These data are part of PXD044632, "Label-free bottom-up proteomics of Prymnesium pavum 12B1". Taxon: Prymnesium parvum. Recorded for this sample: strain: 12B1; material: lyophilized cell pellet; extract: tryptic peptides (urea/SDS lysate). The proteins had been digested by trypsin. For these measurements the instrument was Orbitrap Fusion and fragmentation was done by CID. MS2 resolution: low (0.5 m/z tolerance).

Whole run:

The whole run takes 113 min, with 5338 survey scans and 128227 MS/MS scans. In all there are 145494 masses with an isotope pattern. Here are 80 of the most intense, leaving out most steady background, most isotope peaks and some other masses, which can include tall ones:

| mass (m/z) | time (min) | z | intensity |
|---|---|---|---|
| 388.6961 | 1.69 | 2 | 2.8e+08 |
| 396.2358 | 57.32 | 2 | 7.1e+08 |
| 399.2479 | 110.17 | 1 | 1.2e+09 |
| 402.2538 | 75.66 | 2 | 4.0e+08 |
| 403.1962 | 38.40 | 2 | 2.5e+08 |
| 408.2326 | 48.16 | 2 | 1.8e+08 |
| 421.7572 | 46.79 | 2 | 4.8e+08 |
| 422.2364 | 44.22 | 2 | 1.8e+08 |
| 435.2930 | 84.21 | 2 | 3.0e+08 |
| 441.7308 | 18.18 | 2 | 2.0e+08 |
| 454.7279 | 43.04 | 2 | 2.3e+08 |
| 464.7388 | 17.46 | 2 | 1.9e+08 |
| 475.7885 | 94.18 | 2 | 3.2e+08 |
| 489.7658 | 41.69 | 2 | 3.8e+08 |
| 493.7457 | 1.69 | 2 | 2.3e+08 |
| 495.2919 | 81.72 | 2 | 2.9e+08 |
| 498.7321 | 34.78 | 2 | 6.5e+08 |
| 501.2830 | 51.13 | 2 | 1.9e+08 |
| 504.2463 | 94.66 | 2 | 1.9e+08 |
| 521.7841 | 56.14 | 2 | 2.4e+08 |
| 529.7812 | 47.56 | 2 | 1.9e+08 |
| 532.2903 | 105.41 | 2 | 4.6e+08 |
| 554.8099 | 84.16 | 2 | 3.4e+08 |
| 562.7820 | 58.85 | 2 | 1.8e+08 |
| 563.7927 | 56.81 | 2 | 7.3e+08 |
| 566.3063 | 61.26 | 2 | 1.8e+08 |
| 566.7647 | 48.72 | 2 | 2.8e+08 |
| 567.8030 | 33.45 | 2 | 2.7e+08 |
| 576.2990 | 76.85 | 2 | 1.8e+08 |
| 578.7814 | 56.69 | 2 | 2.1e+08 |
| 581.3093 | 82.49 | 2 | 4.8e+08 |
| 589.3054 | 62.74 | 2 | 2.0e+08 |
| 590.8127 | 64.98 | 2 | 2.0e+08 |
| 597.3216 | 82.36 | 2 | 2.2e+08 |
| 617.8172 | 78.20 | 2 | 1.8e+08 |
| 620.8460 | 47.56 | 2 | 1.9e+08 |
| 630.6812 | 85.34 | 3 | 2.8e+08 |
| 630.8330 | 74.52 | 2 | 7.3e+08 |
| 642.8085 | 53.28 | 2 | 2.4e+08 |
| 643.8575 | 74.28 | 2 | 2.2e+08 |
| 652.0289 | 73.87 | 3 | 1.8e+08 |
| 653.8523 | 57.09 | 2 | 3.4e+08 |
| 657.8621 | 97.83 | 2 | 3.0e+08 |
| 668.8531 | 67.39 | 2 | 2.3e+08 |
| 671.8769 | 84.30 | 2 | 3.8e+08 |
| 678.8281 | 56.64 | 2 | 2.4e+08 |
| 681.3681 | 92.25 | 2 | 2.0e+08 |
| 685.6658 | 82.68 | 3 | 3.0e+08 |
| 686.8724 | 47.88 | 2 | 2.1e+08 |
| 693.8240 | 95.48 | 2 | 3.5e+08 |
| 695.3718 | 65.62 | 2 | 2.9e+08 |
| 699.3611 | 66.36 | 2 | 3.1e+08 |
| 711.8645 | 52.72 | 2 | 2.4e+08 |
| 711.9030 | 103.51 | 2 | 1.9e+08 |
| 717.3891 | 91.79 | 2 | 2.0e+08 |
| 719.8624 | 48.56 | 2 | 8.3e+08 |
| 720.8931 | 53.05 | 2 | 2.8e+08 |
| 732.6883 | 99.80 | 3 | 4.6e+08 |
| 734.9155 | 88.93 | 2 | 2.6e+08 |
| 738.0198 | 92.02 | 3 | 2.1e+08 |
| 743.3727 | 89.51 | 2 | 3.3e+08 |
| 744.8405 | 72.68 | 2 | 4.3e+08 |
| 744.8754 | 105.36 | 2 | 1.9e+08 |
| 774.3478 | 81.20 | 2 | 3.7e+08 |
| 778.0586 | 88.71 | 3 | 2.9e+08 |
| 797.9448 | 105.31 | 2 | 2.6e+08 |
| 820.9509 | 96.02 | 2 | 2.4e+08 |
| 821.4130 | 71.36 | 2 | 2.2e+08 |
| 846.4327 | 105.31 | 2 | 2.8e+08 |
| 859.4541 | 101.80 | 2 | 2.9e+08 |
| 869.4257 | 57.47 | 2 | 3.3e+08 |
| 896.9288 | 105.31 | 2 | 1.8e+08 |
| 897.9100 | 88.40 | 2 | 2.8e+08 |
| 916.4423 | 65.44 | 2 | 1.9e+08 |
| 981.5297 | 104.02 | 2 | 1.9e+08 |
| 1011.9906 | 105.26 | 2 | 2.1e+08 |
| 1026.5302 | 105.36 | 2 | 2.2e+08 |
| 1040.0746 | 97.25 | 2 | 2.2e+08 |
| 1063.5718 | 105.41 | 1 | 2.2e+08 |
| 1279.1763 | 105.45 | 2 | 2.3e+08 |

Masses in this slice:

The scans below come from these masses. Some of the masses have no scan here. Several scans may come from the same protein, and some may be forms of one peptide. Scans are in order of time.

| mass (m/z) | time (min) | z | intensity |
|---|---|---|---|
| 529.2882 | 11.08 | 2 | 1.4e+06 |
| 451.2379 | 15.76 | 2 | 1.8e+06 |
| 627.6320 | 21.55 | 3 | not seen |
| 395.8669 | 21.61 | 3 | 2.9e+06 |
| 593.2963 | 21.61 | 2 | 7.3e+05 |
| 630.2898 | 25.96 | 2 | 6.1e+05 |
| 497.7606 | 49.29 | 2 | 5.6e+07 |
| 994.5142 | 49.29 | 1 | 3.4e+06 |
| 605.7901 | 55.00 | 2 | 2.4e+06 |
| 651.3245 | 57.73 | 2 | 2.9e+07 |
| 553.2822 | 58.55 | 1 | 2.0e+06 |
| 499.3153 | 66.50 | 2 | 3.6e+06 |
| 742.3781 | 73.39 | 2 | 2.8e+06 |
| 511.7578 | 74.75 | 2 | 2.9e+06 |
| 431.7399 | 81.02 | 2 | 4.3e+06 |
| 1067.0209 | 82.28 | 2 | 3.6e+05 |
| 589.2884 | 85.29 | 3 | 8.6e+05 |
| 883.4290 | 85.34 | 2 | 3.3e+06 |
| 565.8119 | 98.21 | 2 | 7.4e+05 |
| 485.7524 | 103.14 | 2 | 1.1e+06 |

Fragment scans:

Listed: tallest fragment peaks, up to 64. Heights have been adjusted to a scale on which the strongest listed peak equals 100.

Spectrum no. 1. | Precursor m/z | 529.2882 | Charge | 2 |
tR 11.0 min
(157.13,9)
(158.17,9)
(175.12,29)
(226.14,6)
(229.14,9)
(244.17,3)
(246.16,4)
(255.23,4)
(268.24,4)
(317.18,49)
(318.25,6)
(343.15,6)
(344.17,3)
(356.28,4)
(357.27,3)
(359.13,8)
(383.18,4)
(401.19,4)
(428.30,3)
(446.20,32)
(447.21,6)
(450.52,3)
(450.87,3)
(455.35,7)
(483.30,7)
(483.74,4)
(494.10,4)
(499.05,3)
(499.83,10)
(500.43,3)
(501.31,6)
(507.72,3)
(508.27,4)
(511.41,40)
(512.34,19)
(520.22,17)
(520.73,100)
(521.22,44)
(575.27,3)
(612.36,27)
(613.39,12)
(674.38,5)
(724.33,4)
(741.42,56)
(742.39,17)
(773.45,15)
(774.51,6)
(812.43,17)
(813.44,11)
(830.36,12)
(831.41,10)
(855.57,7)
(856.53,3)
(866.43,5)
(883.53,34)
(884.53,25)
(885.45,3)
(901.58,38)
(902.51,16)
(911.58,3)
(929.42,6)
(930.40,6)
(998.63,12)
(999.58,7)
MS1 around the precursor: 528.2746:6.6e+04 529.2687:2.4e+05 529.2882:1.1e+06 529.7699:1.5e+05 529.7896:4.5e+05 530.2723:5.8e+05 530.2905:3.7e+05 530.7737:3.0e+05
Best match: RQVVEEAAR
Match confidence: very high, 99%
Alternative assignments: nothing close
Marked peaks: 175.12 -> y1 +R | 246.16 -> y2 +A | 317.18 -> y3 +A | 446.20 -> y4 +E | 575.27 -> y5 +E | 674.38 -> y6 +V | 773.45 -> y7 +V | 901.58 -> y8 +Q | 483.30 -> b4 | 612.36 -> b5 +E | 741.42 -> b6 +E | 812.43 -> b7 +A | 883.53 -> b8 +A | 157.13 -> y1-H2O | 158.17 -> y1-NH3 | 229.14 -> y2-NH3 | 428.30 -> y4-H2O | 268.24 -> b2-NH3 | 724.33 -> b6-NH3 | 866.43 -> b8-NH3 | 356.28 -> a3 | 455.35 -> a4 | 520.73 -> precursor-H2O++ | 521.22 -> precursor-NH3++ | 447.21 -> y4 13C | 613.39 -> b5 13C | 742.39 -> b6 13C | 774.51 -> y7 13C | 813.44 -> b7 13C | 884.53 -> b8 13C | 902.51 -> y8 13C

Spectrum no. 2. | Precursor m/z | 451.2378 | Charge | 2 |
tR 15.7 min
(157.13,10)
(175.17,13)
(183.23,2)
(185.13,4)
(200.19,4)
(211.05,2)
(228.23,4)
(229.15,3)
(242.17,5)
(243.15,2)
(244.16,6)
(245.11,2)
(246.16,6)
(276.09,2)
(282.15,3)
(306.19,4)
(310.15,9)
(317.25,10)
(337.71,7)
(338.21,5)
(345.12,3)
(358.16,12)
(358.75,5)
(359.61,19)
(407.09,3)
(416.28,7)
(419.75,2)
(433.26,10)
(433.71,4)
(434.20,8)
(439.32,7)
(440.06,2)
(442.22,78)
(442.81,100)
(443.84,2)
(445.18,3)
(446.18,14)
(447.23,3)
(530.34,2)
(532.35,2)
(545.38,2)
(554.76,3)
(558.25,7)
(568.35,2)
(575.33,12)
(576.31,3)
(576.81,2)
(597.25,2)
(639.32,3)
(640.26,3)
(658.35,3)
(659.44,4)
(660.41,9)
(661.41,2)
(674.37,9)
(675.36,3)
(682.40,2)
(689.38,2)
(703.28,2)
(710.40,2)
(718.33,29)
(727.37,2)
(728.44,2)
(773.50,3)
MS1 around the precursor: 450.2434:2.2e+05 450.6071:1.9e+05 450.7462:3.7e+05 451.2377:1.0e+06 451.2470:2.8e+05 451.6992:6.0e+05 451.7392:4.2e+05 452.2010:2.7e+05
Relative to scan 1, the neutral mass is about 156.10 Da lighter. Shared peaks include scan 1's y1, y2, y3, y4, y5, y6 and y7. Moved by the same mass: scan 1's b8 to 727.37 (b7 here).
Best match: QVVEEAAR
Match confidence: very high, 99%
Alternative assignments: nothing close
Marked peaks: 175.17 -> y1 +R | 246.16 -> y2 +A | 317.25 -> y3 +A | 446.18 -> y4 +E | 575.33 -> y5 +E | 674.37 -> y6 +V | 773.50 -> y7 +V | 727.37 -> b7 | 157.13 -> y1-H2O | 558.25 -> y5-NH3 | 310.15 -> b3-NH3 | 439.32 -> b4-NH3 | 568.35 -> b5-NH3 | 639.32 -> b6-NH3 | 710.40 -> b7-NH3 | 200.19 -> a2 | 442.22 -> precursor-H2O++ | 447.23 -> y4 13C | 576.31 -> y5 13C | 675.36 -> y6 13C

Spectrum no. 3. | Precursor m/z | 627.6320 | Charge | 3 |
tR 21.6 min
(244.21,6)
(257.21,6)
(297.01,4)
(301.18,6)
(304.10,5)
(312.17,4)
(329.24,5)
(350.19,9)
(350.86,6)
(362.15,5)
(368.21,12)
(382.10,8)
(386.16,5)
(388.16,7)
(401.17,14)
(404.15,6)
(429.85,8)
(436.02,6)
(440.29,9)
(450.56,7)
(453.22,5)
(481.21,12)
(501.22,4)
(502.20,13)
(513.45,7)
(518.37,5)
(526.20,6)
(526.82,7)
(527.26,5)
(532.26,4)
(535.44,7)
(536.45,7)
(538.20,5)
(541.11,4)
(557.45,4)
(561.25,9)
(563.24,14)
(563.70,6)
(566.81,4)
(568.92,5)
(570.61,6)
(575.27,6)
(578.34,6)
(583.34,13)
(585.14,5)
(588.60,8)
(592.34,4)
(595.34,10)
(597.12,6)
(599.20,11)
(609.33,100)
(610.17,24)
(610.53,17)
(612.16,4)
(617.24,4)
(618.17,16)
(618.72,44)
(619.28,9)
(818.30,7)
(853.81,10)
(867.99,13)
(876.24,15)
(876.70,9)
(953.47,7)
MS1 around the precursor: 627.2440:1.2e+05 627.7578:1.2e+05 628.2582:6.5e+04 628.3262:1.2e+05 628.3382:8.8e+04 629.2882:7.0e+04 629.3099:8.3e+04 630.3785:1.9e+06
Best match: unidentified

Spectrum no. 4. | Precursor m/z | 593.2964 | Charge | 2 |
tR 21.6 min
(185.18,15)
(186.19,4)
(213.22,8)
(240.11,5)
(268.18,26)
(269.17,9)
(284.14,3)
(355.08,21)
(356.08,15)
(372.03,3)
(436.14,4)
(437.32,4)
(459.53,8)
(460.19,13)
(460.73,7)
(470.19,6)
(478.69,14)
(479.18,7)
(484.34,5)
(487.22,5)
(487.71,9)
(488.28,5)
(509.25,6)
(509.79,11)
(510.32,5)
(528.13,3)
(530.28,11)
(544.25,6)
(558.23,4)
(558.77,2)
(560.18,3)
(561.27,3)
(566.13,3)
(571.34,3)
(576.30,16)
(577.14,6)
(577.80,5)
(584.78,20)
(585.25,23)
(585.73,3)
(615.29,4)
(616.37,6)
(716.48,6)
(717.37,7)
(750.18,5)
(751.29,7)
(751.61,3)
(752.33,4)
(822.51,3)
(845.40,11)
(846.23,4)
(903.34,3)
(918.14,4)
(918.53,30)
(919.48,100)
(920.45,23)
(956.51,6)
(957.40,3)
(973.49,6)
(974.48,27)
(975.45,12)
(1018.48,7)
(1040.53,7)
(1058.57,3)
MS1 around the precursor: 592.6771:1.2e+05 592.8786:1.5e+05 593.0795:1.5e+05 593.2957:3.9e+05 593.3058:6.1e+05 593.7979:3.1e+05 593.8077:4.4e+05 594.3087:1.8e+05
Best match: VIEQTMEAHK
Match confidence: very high, 98%
Alternative assignments: nothing close
Marked peaks: 284.14 -> y2 +HK | 355.08 -> y3 +A | 484.34 -> y4 +E | 615.29 -> y5 +M | 716.48 -> y6 +T | 973.49 -> y8 +EQ | 487.71 -> y8++ | 213.22 -> b2 +VI | 470.19 -> b4 +EQ | 571.34 -> b5 +T | 956.51 -> y8-NH3 | 185.18 -> a2 | 585.25 -> precursor-NH3++ | 957.40 -> y8-NH3 13C

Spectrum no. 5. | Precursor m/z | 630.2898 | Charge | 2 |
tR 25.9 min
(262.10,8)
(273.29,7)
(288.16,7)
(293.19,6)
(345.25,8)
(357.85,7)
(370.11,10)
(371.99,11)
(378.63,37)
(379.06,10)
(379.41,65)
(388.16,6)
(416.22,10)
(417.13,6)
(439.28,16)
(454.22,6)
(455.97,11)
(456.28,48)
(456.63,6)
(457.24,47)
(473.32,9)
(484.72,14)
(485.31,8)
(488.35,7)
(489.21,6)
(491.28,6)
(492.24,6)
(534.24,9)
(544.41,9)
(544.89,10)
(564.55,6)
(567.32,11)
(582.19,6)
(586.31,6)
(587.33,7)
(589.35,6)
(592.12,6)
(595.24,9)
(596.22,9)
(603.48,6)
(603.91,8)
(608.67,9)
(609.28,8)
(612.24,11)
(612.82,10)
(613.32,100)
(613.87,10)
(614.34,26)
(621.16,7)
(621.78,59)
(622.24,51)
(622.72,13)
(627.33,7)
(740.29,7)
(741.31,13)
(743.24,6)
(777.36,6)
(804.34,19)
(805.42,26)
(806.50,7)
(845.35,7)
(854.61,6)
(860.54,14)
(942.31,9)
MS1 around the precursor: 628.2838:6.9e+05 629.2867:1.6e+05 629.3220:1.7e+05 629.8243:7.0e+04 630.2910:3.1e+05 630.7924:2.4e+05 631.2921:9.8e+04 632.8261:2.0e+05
Best match: (ac)-MQSDSGRPPSR
Match confidence: very low, 35%
Alternative assignments: nothing close
Marked peaks: 262.10 -> y2 +SR | 456.28 -> y4 +PP | 612.24 -> y5 +R | 378.63 -> y7++ +SG | 804.34 -> b7 | 439.28 -> y4-NH3 | 371.99 -> b3-NH3 | 621.78 -> precursor-H2O++ | 622.24 -> precursor-NH3++

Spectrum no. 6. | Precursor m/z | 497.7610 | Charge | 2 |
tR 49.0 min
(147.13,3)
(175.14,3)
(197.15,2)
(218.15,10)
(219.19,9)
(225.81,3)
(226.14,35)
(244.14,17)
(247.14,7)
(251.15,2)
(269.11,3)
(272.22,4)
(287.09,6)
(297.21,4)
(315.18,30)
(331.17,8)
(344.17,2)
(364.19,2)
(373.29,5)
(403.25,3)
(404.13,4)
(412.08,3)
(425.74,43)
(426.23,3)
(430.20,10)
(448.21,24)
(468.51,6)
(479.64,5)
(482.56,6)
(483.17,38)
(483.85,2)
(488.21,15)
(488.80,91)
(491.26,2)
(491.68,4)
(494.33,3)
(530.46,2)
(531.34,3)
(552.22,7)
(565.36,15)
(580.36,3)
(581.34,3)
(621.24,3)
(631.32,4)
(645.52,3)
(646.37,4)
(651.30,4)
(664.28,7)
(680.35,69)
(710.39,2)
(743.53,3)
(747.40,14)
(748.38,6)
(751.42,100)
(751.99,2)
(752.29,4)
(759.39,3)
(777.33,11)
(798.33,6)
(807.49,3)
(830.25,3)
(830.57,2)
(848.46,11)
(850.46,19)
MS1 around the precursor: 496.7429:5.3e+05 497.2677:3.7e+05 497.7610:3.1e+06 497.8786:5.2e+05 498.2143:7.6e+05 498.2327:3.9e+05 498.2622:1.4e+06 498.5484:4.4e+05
Best match: GSVADAYLAK
Match confidence: very high, 99%
Alternative assignments: nothing close
Marked peaks: 147.13 -> y1 +K | 218.15 -> y2 +A | 331.17 -> y3 +L | 494.33 -> y4 +Y | 565.36 -> y5 +A | 680.35 -> y6 +D | 751.42 -> y7 +A | 850.46 -> y8 +V | 425.74 -> y8++ | 244.14 -> b3 +GSV | 315.18 -> b4 +A | 430.20 -> b5 +D | 664.28 -> b7 +AY | 777.33 -> b8 +L | 848.46 -> b9 +A | 226.14 -> b3-H2O | 297.21 -> b4-H2O | 483.17 -> b6-H2O | 646.37 -> b7-H2O | 759.39 -> b8-H2O | 287.09 -> a4 | 488.80 -> precursor-H2O++

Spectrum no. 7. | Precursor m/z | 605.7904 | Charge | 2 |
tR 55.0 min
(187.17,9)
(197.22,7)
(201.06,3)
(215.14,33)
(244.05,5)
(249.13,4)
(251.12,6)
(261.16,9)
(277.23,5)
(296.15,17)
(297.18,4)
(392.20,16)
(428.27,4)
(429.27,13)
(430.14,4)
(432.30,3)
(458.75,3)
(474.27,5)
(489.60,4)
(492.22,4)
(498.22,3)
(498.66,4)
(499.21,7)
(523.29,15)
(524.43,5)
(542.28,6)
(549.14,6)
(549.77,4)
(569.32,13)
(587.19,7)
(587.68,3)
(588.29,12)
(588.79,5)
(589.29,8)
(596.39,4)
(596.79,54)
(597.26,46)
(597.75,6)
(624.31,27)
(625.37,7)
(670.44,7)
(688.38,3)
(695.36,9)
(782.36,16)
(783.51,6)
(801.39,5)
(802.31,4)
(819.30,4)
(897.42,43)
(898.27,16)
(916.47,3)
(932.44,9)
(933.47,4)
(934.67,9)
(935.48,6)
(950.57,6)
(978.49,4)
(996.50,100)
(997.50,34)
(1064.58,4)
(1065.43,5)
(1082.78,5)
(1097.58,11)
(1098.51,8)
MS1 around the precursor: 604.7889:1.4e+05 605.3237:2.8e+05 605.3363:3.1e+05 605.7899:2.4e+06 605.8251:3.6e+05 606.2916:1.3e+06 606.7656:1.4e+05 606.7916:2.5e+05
Best match: ITVDSATMMNK
Match confidence: very high, 99%
Alternative assignments: nothing close
Marked peaks: 261.16 -> y2 +NK | 392.20 -> y3 +M | 523.29 -> y4 +M | 624.31 -> y5 +T | 695.36 -> y6 +A | 782.36 -> y7 +S | 897.42 -> y8 +D | 996.50 -> y9 +V | 1097.58 -> y10 +T | 215.14 -> b2 +IT | 429.27 -> b4 +VD | 587.19 -> b6 +SA | 688.38 -> b7 +T | 819.30 -> b8 +M | 950.57 -> b9 +M | 1064.58 -> b10 +N | 978.49 -> y9-H2O | 197.22 -> b2-H2O | 296.15 -> b3-H2O | 498.22 -> b5-H2O | 569.32 -> b6-H2O | 670.44 -> b7-H2O | 801.39 -> b8-H2O | 932.44 -> b9-H2O | 187.17 -> a2 | 596.79 -> precursor-H2O++ | 430.14 -> b4 13C | 524.43 -> y4 13C | 625.37 -> y5 13C | 783.51 -> y7 13C | 898.27 -> y8 13C | 933.47 -> b9-H2O 13C | 997.50 -> y9 13C | 1098.51 -> y10 13C

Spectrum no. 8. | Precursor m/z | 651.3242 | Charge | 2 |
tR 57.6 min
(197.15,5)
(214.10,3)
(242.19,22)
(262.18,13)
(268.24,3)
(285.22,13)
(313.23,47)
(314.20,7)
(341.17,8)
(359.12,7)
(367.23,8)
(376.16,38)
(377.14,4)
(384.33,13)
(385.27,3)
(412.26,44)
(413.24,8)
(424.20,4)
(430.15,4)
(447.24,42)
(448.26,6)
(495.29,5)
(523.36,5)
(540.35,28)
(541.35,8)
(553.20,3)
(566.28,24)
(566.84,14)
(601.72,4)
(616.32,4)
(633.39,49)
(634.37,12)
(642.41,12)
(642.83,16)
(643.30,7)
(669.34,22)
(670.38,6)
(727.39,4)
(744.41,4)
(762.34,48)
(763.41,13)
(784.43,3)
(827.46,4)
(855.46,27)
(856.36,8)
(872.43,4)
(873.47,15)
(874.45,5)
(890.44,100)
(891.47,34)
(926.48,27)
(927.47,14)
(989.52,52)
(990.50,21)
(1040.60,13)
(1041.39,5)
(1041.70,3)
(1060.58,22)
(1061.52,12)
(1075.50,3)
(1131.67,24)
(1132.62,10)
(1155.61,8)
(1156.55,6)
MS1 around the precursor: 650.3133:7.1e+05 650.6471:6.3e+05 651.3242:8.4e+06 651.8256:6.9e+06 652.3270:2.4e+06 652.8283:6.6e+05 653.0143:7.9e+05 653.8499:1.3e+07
Best match: VAAAVQEWANDK
Match confidence: very high, 99%
Alternative assignments: nothing close
Marked peaks: 262.18 -> y2 +DK | 376.16 -> y3 +N | 447.24 -> y4 +A | 633.39 -> y5 +W | 762.34 -> y6 +E | 890.44 -> y7 +Q | 989.52 -> y8 +V | 495.29 -> y8++ | 1060.58 -> y9 +A | 1131.67 -> y10 +A | 566.28 -> y10++ | 242.19 -> b3 +VAA | 313.23 -> b4 +A | 412.26 -> b5 +V | 540.35 -> b6 +Q | 669.34 -> b7 +E | 855.46 -> b8 +W | 926.48 -> b9 +A | 1040.60 -> b10 +N | 1155.61 -> b11 +D | 359.12 -> y3-NH3 | 430.15 -> y4-NH3 | 616.32 -> y5-NH3 | 744.41 -> y6-H2O | 872.43 -> y7-H2O | 873.47 -> y7-NH3 | 523.36 -> b6-NH3 | 214.10 -> a3 | 285.22 -> a4 | 384.33 -> a5 | 827.46 -> a8 | 642.41 -> precursor-H2O++ | 377.14 -> y3 13C | 413.24 -> b5 13C | 448.26 -> y4 13C | 541.35 -> b6 13C | 634.37 -> y5 13C | 670.38 -> b7 13C | 763.41 -> y6 13C | 856.36 -> b8 13C | 874.45 -> y7-NH3 13C | 891.47 -> y7 13C | 927.47 -> b9 13C | 990.50 -> y8 13C | 1061.52 -> y9 13C | 1132.62 -> y10 13C | 1156.55 -> b11 13C

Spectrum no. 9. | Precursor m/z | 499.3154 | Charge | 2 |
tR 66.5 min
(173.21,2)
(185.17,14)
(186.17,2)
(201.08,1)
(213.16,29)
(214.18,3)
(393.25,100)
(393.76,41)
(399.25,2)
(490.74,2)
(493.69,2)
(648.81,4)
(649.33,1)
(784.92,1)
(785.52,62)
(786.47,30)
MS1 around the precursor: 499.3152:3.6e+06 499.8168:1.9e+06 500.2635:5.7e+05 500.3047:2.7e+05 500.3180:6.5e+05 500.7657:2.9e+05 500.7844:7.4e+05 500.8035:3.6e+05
Best match: IVPVEITVK
Match confidence: low, 60%
Alternative assignments: nothing close
Marked peaks: 785.52 -> y7 | 393.25 -> y7++ | 213.16 -> b2 +IV | 185.17 -> a2 | 786.47 -> y7 13C

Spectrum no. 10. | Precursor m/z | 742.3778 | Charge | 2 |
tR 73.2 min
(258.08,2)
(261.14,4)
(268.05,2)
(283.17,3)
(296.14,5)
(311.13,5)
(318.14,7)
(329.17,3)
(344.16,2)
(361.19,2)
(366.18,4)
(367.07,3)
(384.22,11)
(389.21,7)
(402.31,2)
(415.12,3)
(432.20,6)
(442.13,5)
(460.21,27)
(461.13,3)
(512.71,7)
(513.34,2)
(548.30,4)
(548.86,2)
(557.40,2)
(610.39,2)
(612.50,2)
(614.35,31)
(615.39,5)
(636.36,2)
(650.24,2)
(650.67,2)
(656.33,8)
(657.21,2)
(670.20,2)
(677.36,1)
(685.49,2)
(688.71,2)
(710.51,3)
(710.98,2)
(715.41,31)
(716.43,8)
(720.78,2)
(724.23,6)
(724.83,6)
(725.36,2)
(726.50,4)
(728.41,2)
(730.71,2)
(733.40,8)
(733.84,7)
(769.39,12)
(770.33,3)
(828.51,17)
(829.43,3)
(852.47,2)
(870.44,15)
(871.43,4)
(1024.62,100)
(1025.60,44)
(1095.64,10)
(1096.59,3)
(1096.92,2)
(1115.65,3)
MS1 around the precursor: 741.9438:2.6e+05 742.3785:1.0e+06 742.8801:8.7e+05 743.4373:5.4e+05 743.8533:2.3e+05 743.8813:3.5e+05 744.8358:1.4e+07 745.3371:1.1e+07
Best match: MEGAAPVLTPDNLR
Match confidence: very high, 99%
Alternative assignments: nothing close
Marked peaks: 402.31 -> y3 +NLR | 614.35 -> y5 +PD | 715.41 -> y6 +T | 828.51 -> y7 +L | 1024.62 -> y9 +PV | 1095.64 -> y10 +A | 548.30 -> y10++ | 612.50 -> y12++ +GA | 261.14 -> b2 +ME | 318.14 -> b3 +G | 389.21 -> b4 +A | 460.21 -> b5 +A | 656.33 -> b7 +PV | 769.39 -> b8 +L | 870.44 -> b9 +T | 384.22 -> y3-H2O | 442.13 -> b5-H2O | 852.47 -> b9-H2O | 361.19 -> a4 | 432.20 -> a5 | 733.40 -> precursor-H2O++ | 461.13 -> b5 13C | 615.39 -> y5 13C | 657.21 -> b7 13C | 716.43 -> y6 13C | 770.33 -> b8 13C | 829.43 -> y7 13C | 871.43 -> b9 13C | 1025.60 -> y9 13C | 1096.59 -> y10 13C

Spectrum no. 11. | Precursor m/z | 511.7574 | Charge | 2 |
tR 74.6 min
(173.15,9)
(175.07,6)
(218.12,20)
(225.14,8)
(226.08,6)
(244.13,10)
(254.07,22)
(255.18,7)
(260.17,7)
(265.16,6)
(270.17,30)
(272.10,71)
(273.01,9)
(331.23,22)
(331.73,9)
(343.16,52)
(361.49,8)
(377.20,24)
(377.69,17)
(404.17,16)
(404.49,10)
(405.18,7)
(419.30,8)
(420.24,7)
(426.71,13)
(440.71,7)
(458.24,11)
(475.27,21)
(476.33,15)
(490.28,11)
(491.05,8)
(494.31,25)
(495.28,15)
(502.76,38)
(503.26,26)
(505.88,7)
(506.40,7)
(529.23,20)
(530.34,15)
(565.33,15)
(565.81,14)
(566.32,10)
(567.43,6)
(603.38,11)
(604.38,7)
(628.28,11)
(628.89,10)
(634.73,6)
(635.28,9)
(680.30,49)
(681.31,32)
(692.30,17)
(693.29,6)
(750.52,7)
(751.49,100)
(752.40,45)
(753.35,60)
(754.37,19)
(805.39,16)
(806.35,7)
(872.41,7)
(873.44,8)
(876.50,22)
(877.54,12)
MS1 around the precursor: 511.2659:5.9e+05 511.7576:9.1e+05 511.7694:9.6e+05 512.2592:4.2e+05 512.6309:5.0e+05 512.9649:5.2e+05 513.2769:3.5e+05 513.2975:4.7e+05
Against scan 6, the neutral mass is about 27.99 Da heavier. Recurring here: that scan's y2, y3, y4, y5, y6 and y7. Shifted by that mass: scan 6's b3 to 272.10, b4 to 343.16, b5 to 458.24, b7 to 692.30, b8 to 805.39.
Best match: (fo)-GSVADAYLAK
Match confidence: high, 90%
Alternative assignments: nothing close
Marked peaks: 218.12 -> y2 +AK | 331.23 -> y3 +L | 494.31 -> y4 +Y | 565.33 -> y5 +A | 680.30 -> y6 +D | 751.49 -> y7 +A | 173.15 -> b2 +(fo)-GS | 272.10 -> b3 +V | 343.16 -> b4 +A | 458.24 -> b5 +D | 529.23 -> b6 +A | 692.30 -> b7 +Y | 805.39 -> b8 +L | 876.50 -> b9 +A | 254.07 -> b3-H2O | 244.13 -> a3 | 502.76 -> precursor-H2O++ | 693.29 -> b7 13C | 752.40 -> y7 13C | 806.35 -> b8 13C | 877.54 -> b9 13C

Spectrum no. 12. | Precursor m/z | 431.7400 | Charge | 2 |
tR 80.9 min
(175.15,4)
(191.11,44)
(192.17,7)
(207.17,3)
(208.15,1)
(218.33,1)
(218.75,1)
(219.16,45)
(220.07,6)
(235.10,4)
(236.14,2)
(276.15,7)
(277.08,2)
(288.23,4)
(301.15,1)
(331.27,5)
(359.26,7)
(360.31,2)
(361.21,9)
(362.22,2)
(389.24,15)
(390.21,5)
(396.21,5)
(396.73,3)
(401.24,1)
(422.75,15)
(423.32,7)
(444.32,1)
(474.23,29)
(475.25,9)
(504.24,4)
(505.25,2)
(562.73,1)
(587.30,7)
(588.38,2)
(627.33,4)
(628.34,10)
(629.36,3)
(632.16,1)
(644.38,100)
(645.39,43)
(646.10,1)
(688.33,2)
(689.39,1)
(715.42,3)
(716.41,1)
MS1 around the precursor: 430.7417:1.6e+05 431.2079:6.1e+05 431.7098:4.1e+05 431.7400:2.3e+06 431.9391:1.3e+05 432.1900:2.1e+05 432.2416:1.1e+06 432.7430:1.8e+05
Best match: AFGLDALR
Match confidence: very high, 99%
Alternative assignments: nothing close
Marked peaks: 175.15 -> y1 +R | 288.23 -> y2 +L | 359.26 -> y3 +A | 474.23 -> y4 +D | 587.30 -> y5 +L | 644.38 -> y6 +G | 396.21 -> y7++ +F | 219.16 -> b2 +AF | 276.15 -> b3 +G | 389.24 -> b4 +L | 504.24 -> b5 +D | 688.33 -> b7 +AL | 627.33 -> y6-NH3 | 191.11 -> a2 | 361.21 -> a4 | 422.75 -> precursor-H2O++ | 360.31 -> y3 13C | 390.21 -> b4 13C | 475.25 -> y4 13C | 505.25 -> b5 13C | 588.38 -> y5 13C | 645.39 -> y6 13C | 689.39 -> b7 13C

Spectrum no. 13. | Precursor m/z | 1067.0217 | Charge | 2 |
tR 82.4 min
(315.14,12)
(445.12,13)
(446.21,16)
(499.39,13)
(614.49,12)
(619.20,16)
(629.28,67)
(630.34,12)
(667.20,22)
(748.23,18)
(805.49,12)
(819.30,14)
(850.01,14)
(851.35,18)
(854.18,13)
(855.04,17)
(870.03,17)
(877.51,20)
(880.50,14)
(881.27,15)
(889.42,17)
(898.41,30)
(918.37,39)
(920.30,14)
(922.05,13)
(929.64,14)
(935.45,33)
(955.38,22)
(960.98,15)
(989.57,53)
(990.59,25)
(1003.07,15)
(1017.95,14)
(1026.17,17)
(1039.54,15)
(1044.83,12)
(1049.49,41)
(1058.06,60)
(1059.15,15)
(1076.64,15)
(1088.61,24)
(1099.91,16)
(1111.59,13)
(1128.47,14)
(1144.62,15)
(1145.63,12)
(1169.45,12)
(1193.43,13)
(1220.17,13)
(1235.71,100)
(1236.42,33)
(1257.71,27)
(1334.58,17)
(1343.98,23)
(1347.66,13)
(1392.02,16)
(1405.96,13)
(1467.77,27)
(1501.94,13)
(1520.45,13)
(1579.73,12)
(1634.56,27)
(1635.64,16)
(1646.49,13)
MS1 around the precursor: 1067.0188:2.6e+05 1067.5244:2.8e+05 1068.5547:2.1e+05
Best match: AISNLDGGAVFVSDASPSPSNK
Match confidence: high, 90%
Alternative assignments: nothing close
Marked peaks: 445.12 -> y4 | 629.28 -> y6 +PS | 989.57 -> y10 | 1088.61 -> y11 +V | 1235.71 -> y12 +F | 1334.58 -> y13 +V | 1634.56 -> y17 | 499.39 -> b5 | 614.49 -> b6 +D | 898.41 -> b10 | 1144.62 -> b12 +FV | 880.50 -> b10-H2O | 881.27 -> b10-NH3 | 1058.06 -> precursor-H2O++ | 630.34 -> y6 13C | 990.59 -> y10 13C | 1145.63 -> b12 13C | 1635.64 -> y17 13C

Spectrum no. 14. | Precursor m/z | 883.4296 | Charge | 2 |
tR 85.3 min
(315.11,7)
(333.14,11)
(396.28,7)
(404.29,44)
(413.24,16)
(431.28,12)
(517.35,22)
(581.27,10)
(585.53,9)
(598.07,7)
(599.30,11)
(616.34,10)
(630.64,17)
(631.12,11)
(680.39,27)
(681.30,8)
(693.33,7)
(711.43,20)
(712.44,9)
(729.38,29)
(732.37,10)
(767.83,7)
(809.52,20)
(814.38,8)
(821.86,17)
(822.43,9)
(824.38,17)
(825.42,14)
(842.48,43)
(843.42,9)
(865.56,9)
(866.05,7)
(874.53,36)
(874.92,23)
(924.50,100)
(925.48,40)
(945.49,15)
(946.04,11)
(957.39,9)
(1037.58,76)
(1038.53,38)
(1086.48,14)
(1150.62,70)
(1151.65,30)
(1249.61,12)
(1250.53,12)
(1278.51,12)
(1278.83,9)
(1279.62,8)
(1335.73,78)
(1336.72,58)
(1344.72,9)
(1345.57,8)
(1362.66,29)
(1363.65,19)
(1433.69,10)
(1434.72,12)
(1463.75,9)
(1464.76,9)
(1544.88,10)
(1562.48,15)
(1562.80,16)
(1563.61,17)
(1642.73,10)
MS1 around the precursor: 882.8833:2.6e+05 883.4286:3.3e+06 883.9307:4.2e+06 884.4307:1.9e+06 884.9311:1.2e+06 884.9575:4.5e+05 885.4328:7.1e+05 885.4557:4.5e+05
Best match: SGSAQGQLIDEYIAEGK
Match confidence: very high, 99%
Alternative assignments: nothing close
Marked peaks: 333.14 -> y3 +EGK | 404.29 -> y4 +A | 517.35 -> y5 +I | 680.39 -> y6 +Y | 809.52 -> y7 +E | 924.50 -> y8 +D | 1037.58 -> y9 +I | 1150.62 -> y10 +L | 1278.83 -> y11 +Q | 1335.73 -> y12 +G | 1463.75 -> y13 +Q | 732.37 -> y13++ | 767.83 -> y14++ +A | 431.28 -> b5 | 616.34 -> b7 +GQ | 729.38 -> b8 +L | 842.48 -> b9 +I | 957.39 -> b10 +D | 1086.48 -> b11 +E | 1249.61 -> b12 +Y | 1362.66 -> b13 +I | 1433.69 -> b14 +A | 1562.80 -> b15 +E | 315.11 -> y3-H2O | 413.24 -> b5-H2O | 599.30 -> b7-NH3 | 711.43 -> b8-H2O | 824.38 -> b9-H2O | 1344.72 -> b13-H2O | 874.53 -> precursor-H2O++ | 681.30 -> y6 13C | 712.44 -> b8-H2O 13C | 843.42 -> b9 13C | 925.48 -> y8 13C | 1038.53 -> y9 13C | 1151.65 -> y10 13C | 1250.53 -> b12 13C | 1336.72 -> y12 13C | 1345.57 -> b13-H2O 13C | 1363.65 -> b13 13C | 1434.72 -> b14 13C | 1464.76 -> y13 13C | 1563.61 -> b15 13C

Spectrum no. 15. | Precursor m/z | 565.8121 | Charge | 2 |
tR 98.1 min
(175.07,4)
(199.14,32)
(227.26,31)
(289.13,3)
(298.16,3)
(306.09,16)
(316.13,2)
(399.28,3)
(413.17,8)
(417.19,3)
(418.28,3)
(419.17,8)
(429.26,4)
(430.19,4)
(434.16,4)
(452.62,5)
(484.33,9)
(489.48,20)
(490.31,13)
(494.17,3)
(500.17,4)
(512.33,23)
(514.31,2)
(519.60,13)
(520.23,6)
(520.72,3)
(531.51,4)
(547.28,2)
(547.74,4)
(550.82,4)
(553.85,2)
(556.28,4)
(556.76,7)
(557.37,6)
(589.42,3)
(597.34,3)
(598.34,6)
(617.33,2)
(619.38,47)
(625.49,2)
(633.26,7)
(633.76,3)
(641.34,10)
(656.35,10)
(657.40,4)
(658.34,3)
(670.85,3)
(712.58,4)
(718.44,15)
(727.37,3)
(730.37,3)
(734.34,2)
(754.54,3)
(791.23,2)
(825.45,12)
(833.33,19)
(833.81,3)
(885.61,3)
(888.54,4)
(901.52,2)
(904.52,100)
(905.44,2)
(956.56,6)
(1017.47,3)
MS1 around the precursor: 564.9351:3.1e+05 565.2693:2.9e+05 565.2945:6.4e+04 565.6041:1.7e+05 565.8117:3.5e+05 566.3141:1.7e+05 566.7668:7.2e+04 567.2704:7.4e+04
Best match: LLADVEALMR
Match confidence: very high, 99%
Alternative assignments: nothing close
Marked peaks: 175.07 -> y1 +R | 306.09 -> y2 +M | 419.17 -> y3 +L | 490.31 -> y4 +A | 619.38 -> y5 +E | 718.44 -> y6 +V | 833.33 -> y7 +D | 417.19 -> y7++ | 904.52 -> y8 +A | 1017.47 -> y9 +L | 227.26 -> b2 +LL | 298.16 -> b3 +A | 413.17 -> b4 +D | 512.33 -> b5 +V | 641.34 -> b6 +E | 825.45 -> b8 +AL | 956.56 -> b9 +M | 289.13 -> y2-NH3 | 199.14 -> a2 | 484.33 -> a5 | 905.44 -> y8 13C

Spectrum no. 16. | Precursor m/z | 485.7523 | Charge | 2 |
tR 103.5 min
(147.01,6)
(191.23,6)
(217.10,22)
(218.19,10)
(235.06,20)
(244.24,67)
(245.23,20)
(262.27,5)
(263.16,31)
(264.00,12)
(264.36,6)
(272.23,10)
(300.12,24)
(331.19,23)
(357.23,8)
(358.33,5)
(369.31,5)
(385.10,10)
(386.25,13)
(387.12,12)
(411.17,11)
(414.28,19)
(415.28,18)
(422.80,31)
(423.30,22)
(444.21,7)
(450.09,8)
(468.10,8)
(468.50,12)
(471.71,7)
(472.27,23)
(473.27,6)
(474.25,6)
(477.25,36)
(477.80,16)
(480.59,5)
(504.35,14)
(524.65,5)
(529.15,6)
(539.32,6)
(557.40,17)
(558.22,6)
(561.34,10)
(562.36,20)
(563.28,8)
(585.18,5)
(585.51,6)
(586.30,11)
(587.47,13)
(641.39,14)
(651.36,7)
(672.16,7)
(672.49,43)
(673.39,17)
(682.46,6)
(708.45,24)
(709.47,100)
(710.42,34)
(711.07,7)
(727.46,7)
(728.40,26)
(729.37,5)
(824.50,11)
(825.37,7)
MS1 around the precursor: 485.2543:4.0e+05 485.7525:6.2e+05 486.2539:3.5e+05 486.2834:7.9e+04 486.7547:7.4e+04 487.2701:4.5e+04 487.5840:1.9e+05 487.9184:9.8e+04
Best match: FDFFGIPK
Match confidence: very high, 99%
Alternative assignments: nothing close
Marked peaks: 147.01 -> y1 +K | 244.24 -> y2 +P | 357.23 -> y3 +I | 414.28 -> y4 +G | 561.34 -> y5 +F | 708.45 -> y6 +F | 263.16 -> b2 +FD | 557.40 -> b4 +FF | 727.46 -> b6 +GI | 824.50 -> b7 +P | 539.32 -> b4-H2O | 709.47 -> b6-H2O | 235.06 -> a2 | 586.30 -> a5 | 558.22 -> b4 13C | 710.42 -> b6-H2O 13C | 825.37 -> b7 13C

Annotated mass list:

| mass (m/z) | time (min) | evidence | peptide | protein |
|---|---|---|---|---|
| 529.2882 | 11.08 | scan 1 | RQVVEEAAR | DXR |
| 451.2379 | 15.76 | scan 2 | QVVEEAAR | DXR |
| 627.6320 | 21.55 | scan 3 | unknown | - |
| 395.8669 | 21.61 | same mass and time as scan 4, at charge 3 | VIEQTMEAHK | DXR |
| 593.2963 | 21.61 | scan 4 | VIEQTMEAHK | DXR |
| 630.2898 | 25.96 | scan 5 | (ac)-MQSDSGRPPSR (only a guess) | Uncharacterized protein (A0AB34K434), if the peptide is right |
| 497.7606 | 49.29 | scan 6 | GSVADAYLAK | GS catalytic domain-containing protein (A0AB34II45) |
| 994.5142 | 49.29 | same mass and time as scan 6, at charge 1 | GSVADAYLAK | GS catalytic domain-containing protein (A0AB34II45) |
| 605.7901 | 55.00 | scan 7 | ITVDSATMMNK | DXR |
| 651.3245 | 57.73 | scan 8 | VAAAVQEWANDK | GS catalytic domain-containing protein (A0AB34II45) |
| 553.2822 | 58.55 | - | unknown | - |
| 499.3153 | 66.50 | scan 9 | IVPVEITVK (uncertain) | UMP-CMP kinase (A0AB34IH69), if the peptide is right |
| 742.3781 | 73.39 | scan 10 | MEGAAPVLTPDNLR | DXR |
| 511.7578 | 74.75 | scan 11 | (fo)-GSVADAYLAK | GS catalytic domain-containing protein (A0AB34II45) |
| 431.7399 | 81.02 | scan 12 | AFGLDALR | UMP-CMP kinase (A0AB34IH69) |
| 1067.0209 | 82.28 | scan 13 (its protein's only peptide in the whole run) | AISNLDGGAVFVSDASPSPSNK | Glutathione transferase (A0AB34JPG6) (rests on one peptide) |
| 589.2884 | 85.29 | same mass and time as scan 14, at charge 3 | SGSAQGQLIDEYIAEGK | UMP-CMP kinase (A0AB34IH69) |
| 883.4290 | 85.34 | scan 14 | SGSAQGQLIDEYIAEGK | UMP-CMP kinase (A0AB34IH69) |
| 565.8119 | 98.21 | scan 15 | LLADVEALMR | Uncharacterized protein (A0AB34K434) |
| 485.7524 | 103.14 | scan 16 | FDFFGIPK | DXR |

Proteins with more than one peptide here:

- Scans 1, 2, 4, 7, 10 and 16: 6 peptides of 1-deoxy-D-xylulose 5-phosphate reductoisomerase, apicoplastic (DXR, B2KJ88). These scans cover residues 35-48, 275-285, 411-428 and 449-457 of its 465 residues.
- Scans 6, 8 and 11: 2 peptides of GS catalytic domain-containing protein (AB1Y20_014018, A0AB34II45). These scans cover residues 42-51 and 72-83 of its 707 residues.
- Scans 12 and 14: 2 peptides of UMP-CMP kinase (AB1Y20_013630, A0AB34IH69). These scans cover residues 130-146 and 332-339 of its 342 residues. Scan 9 may belong here too.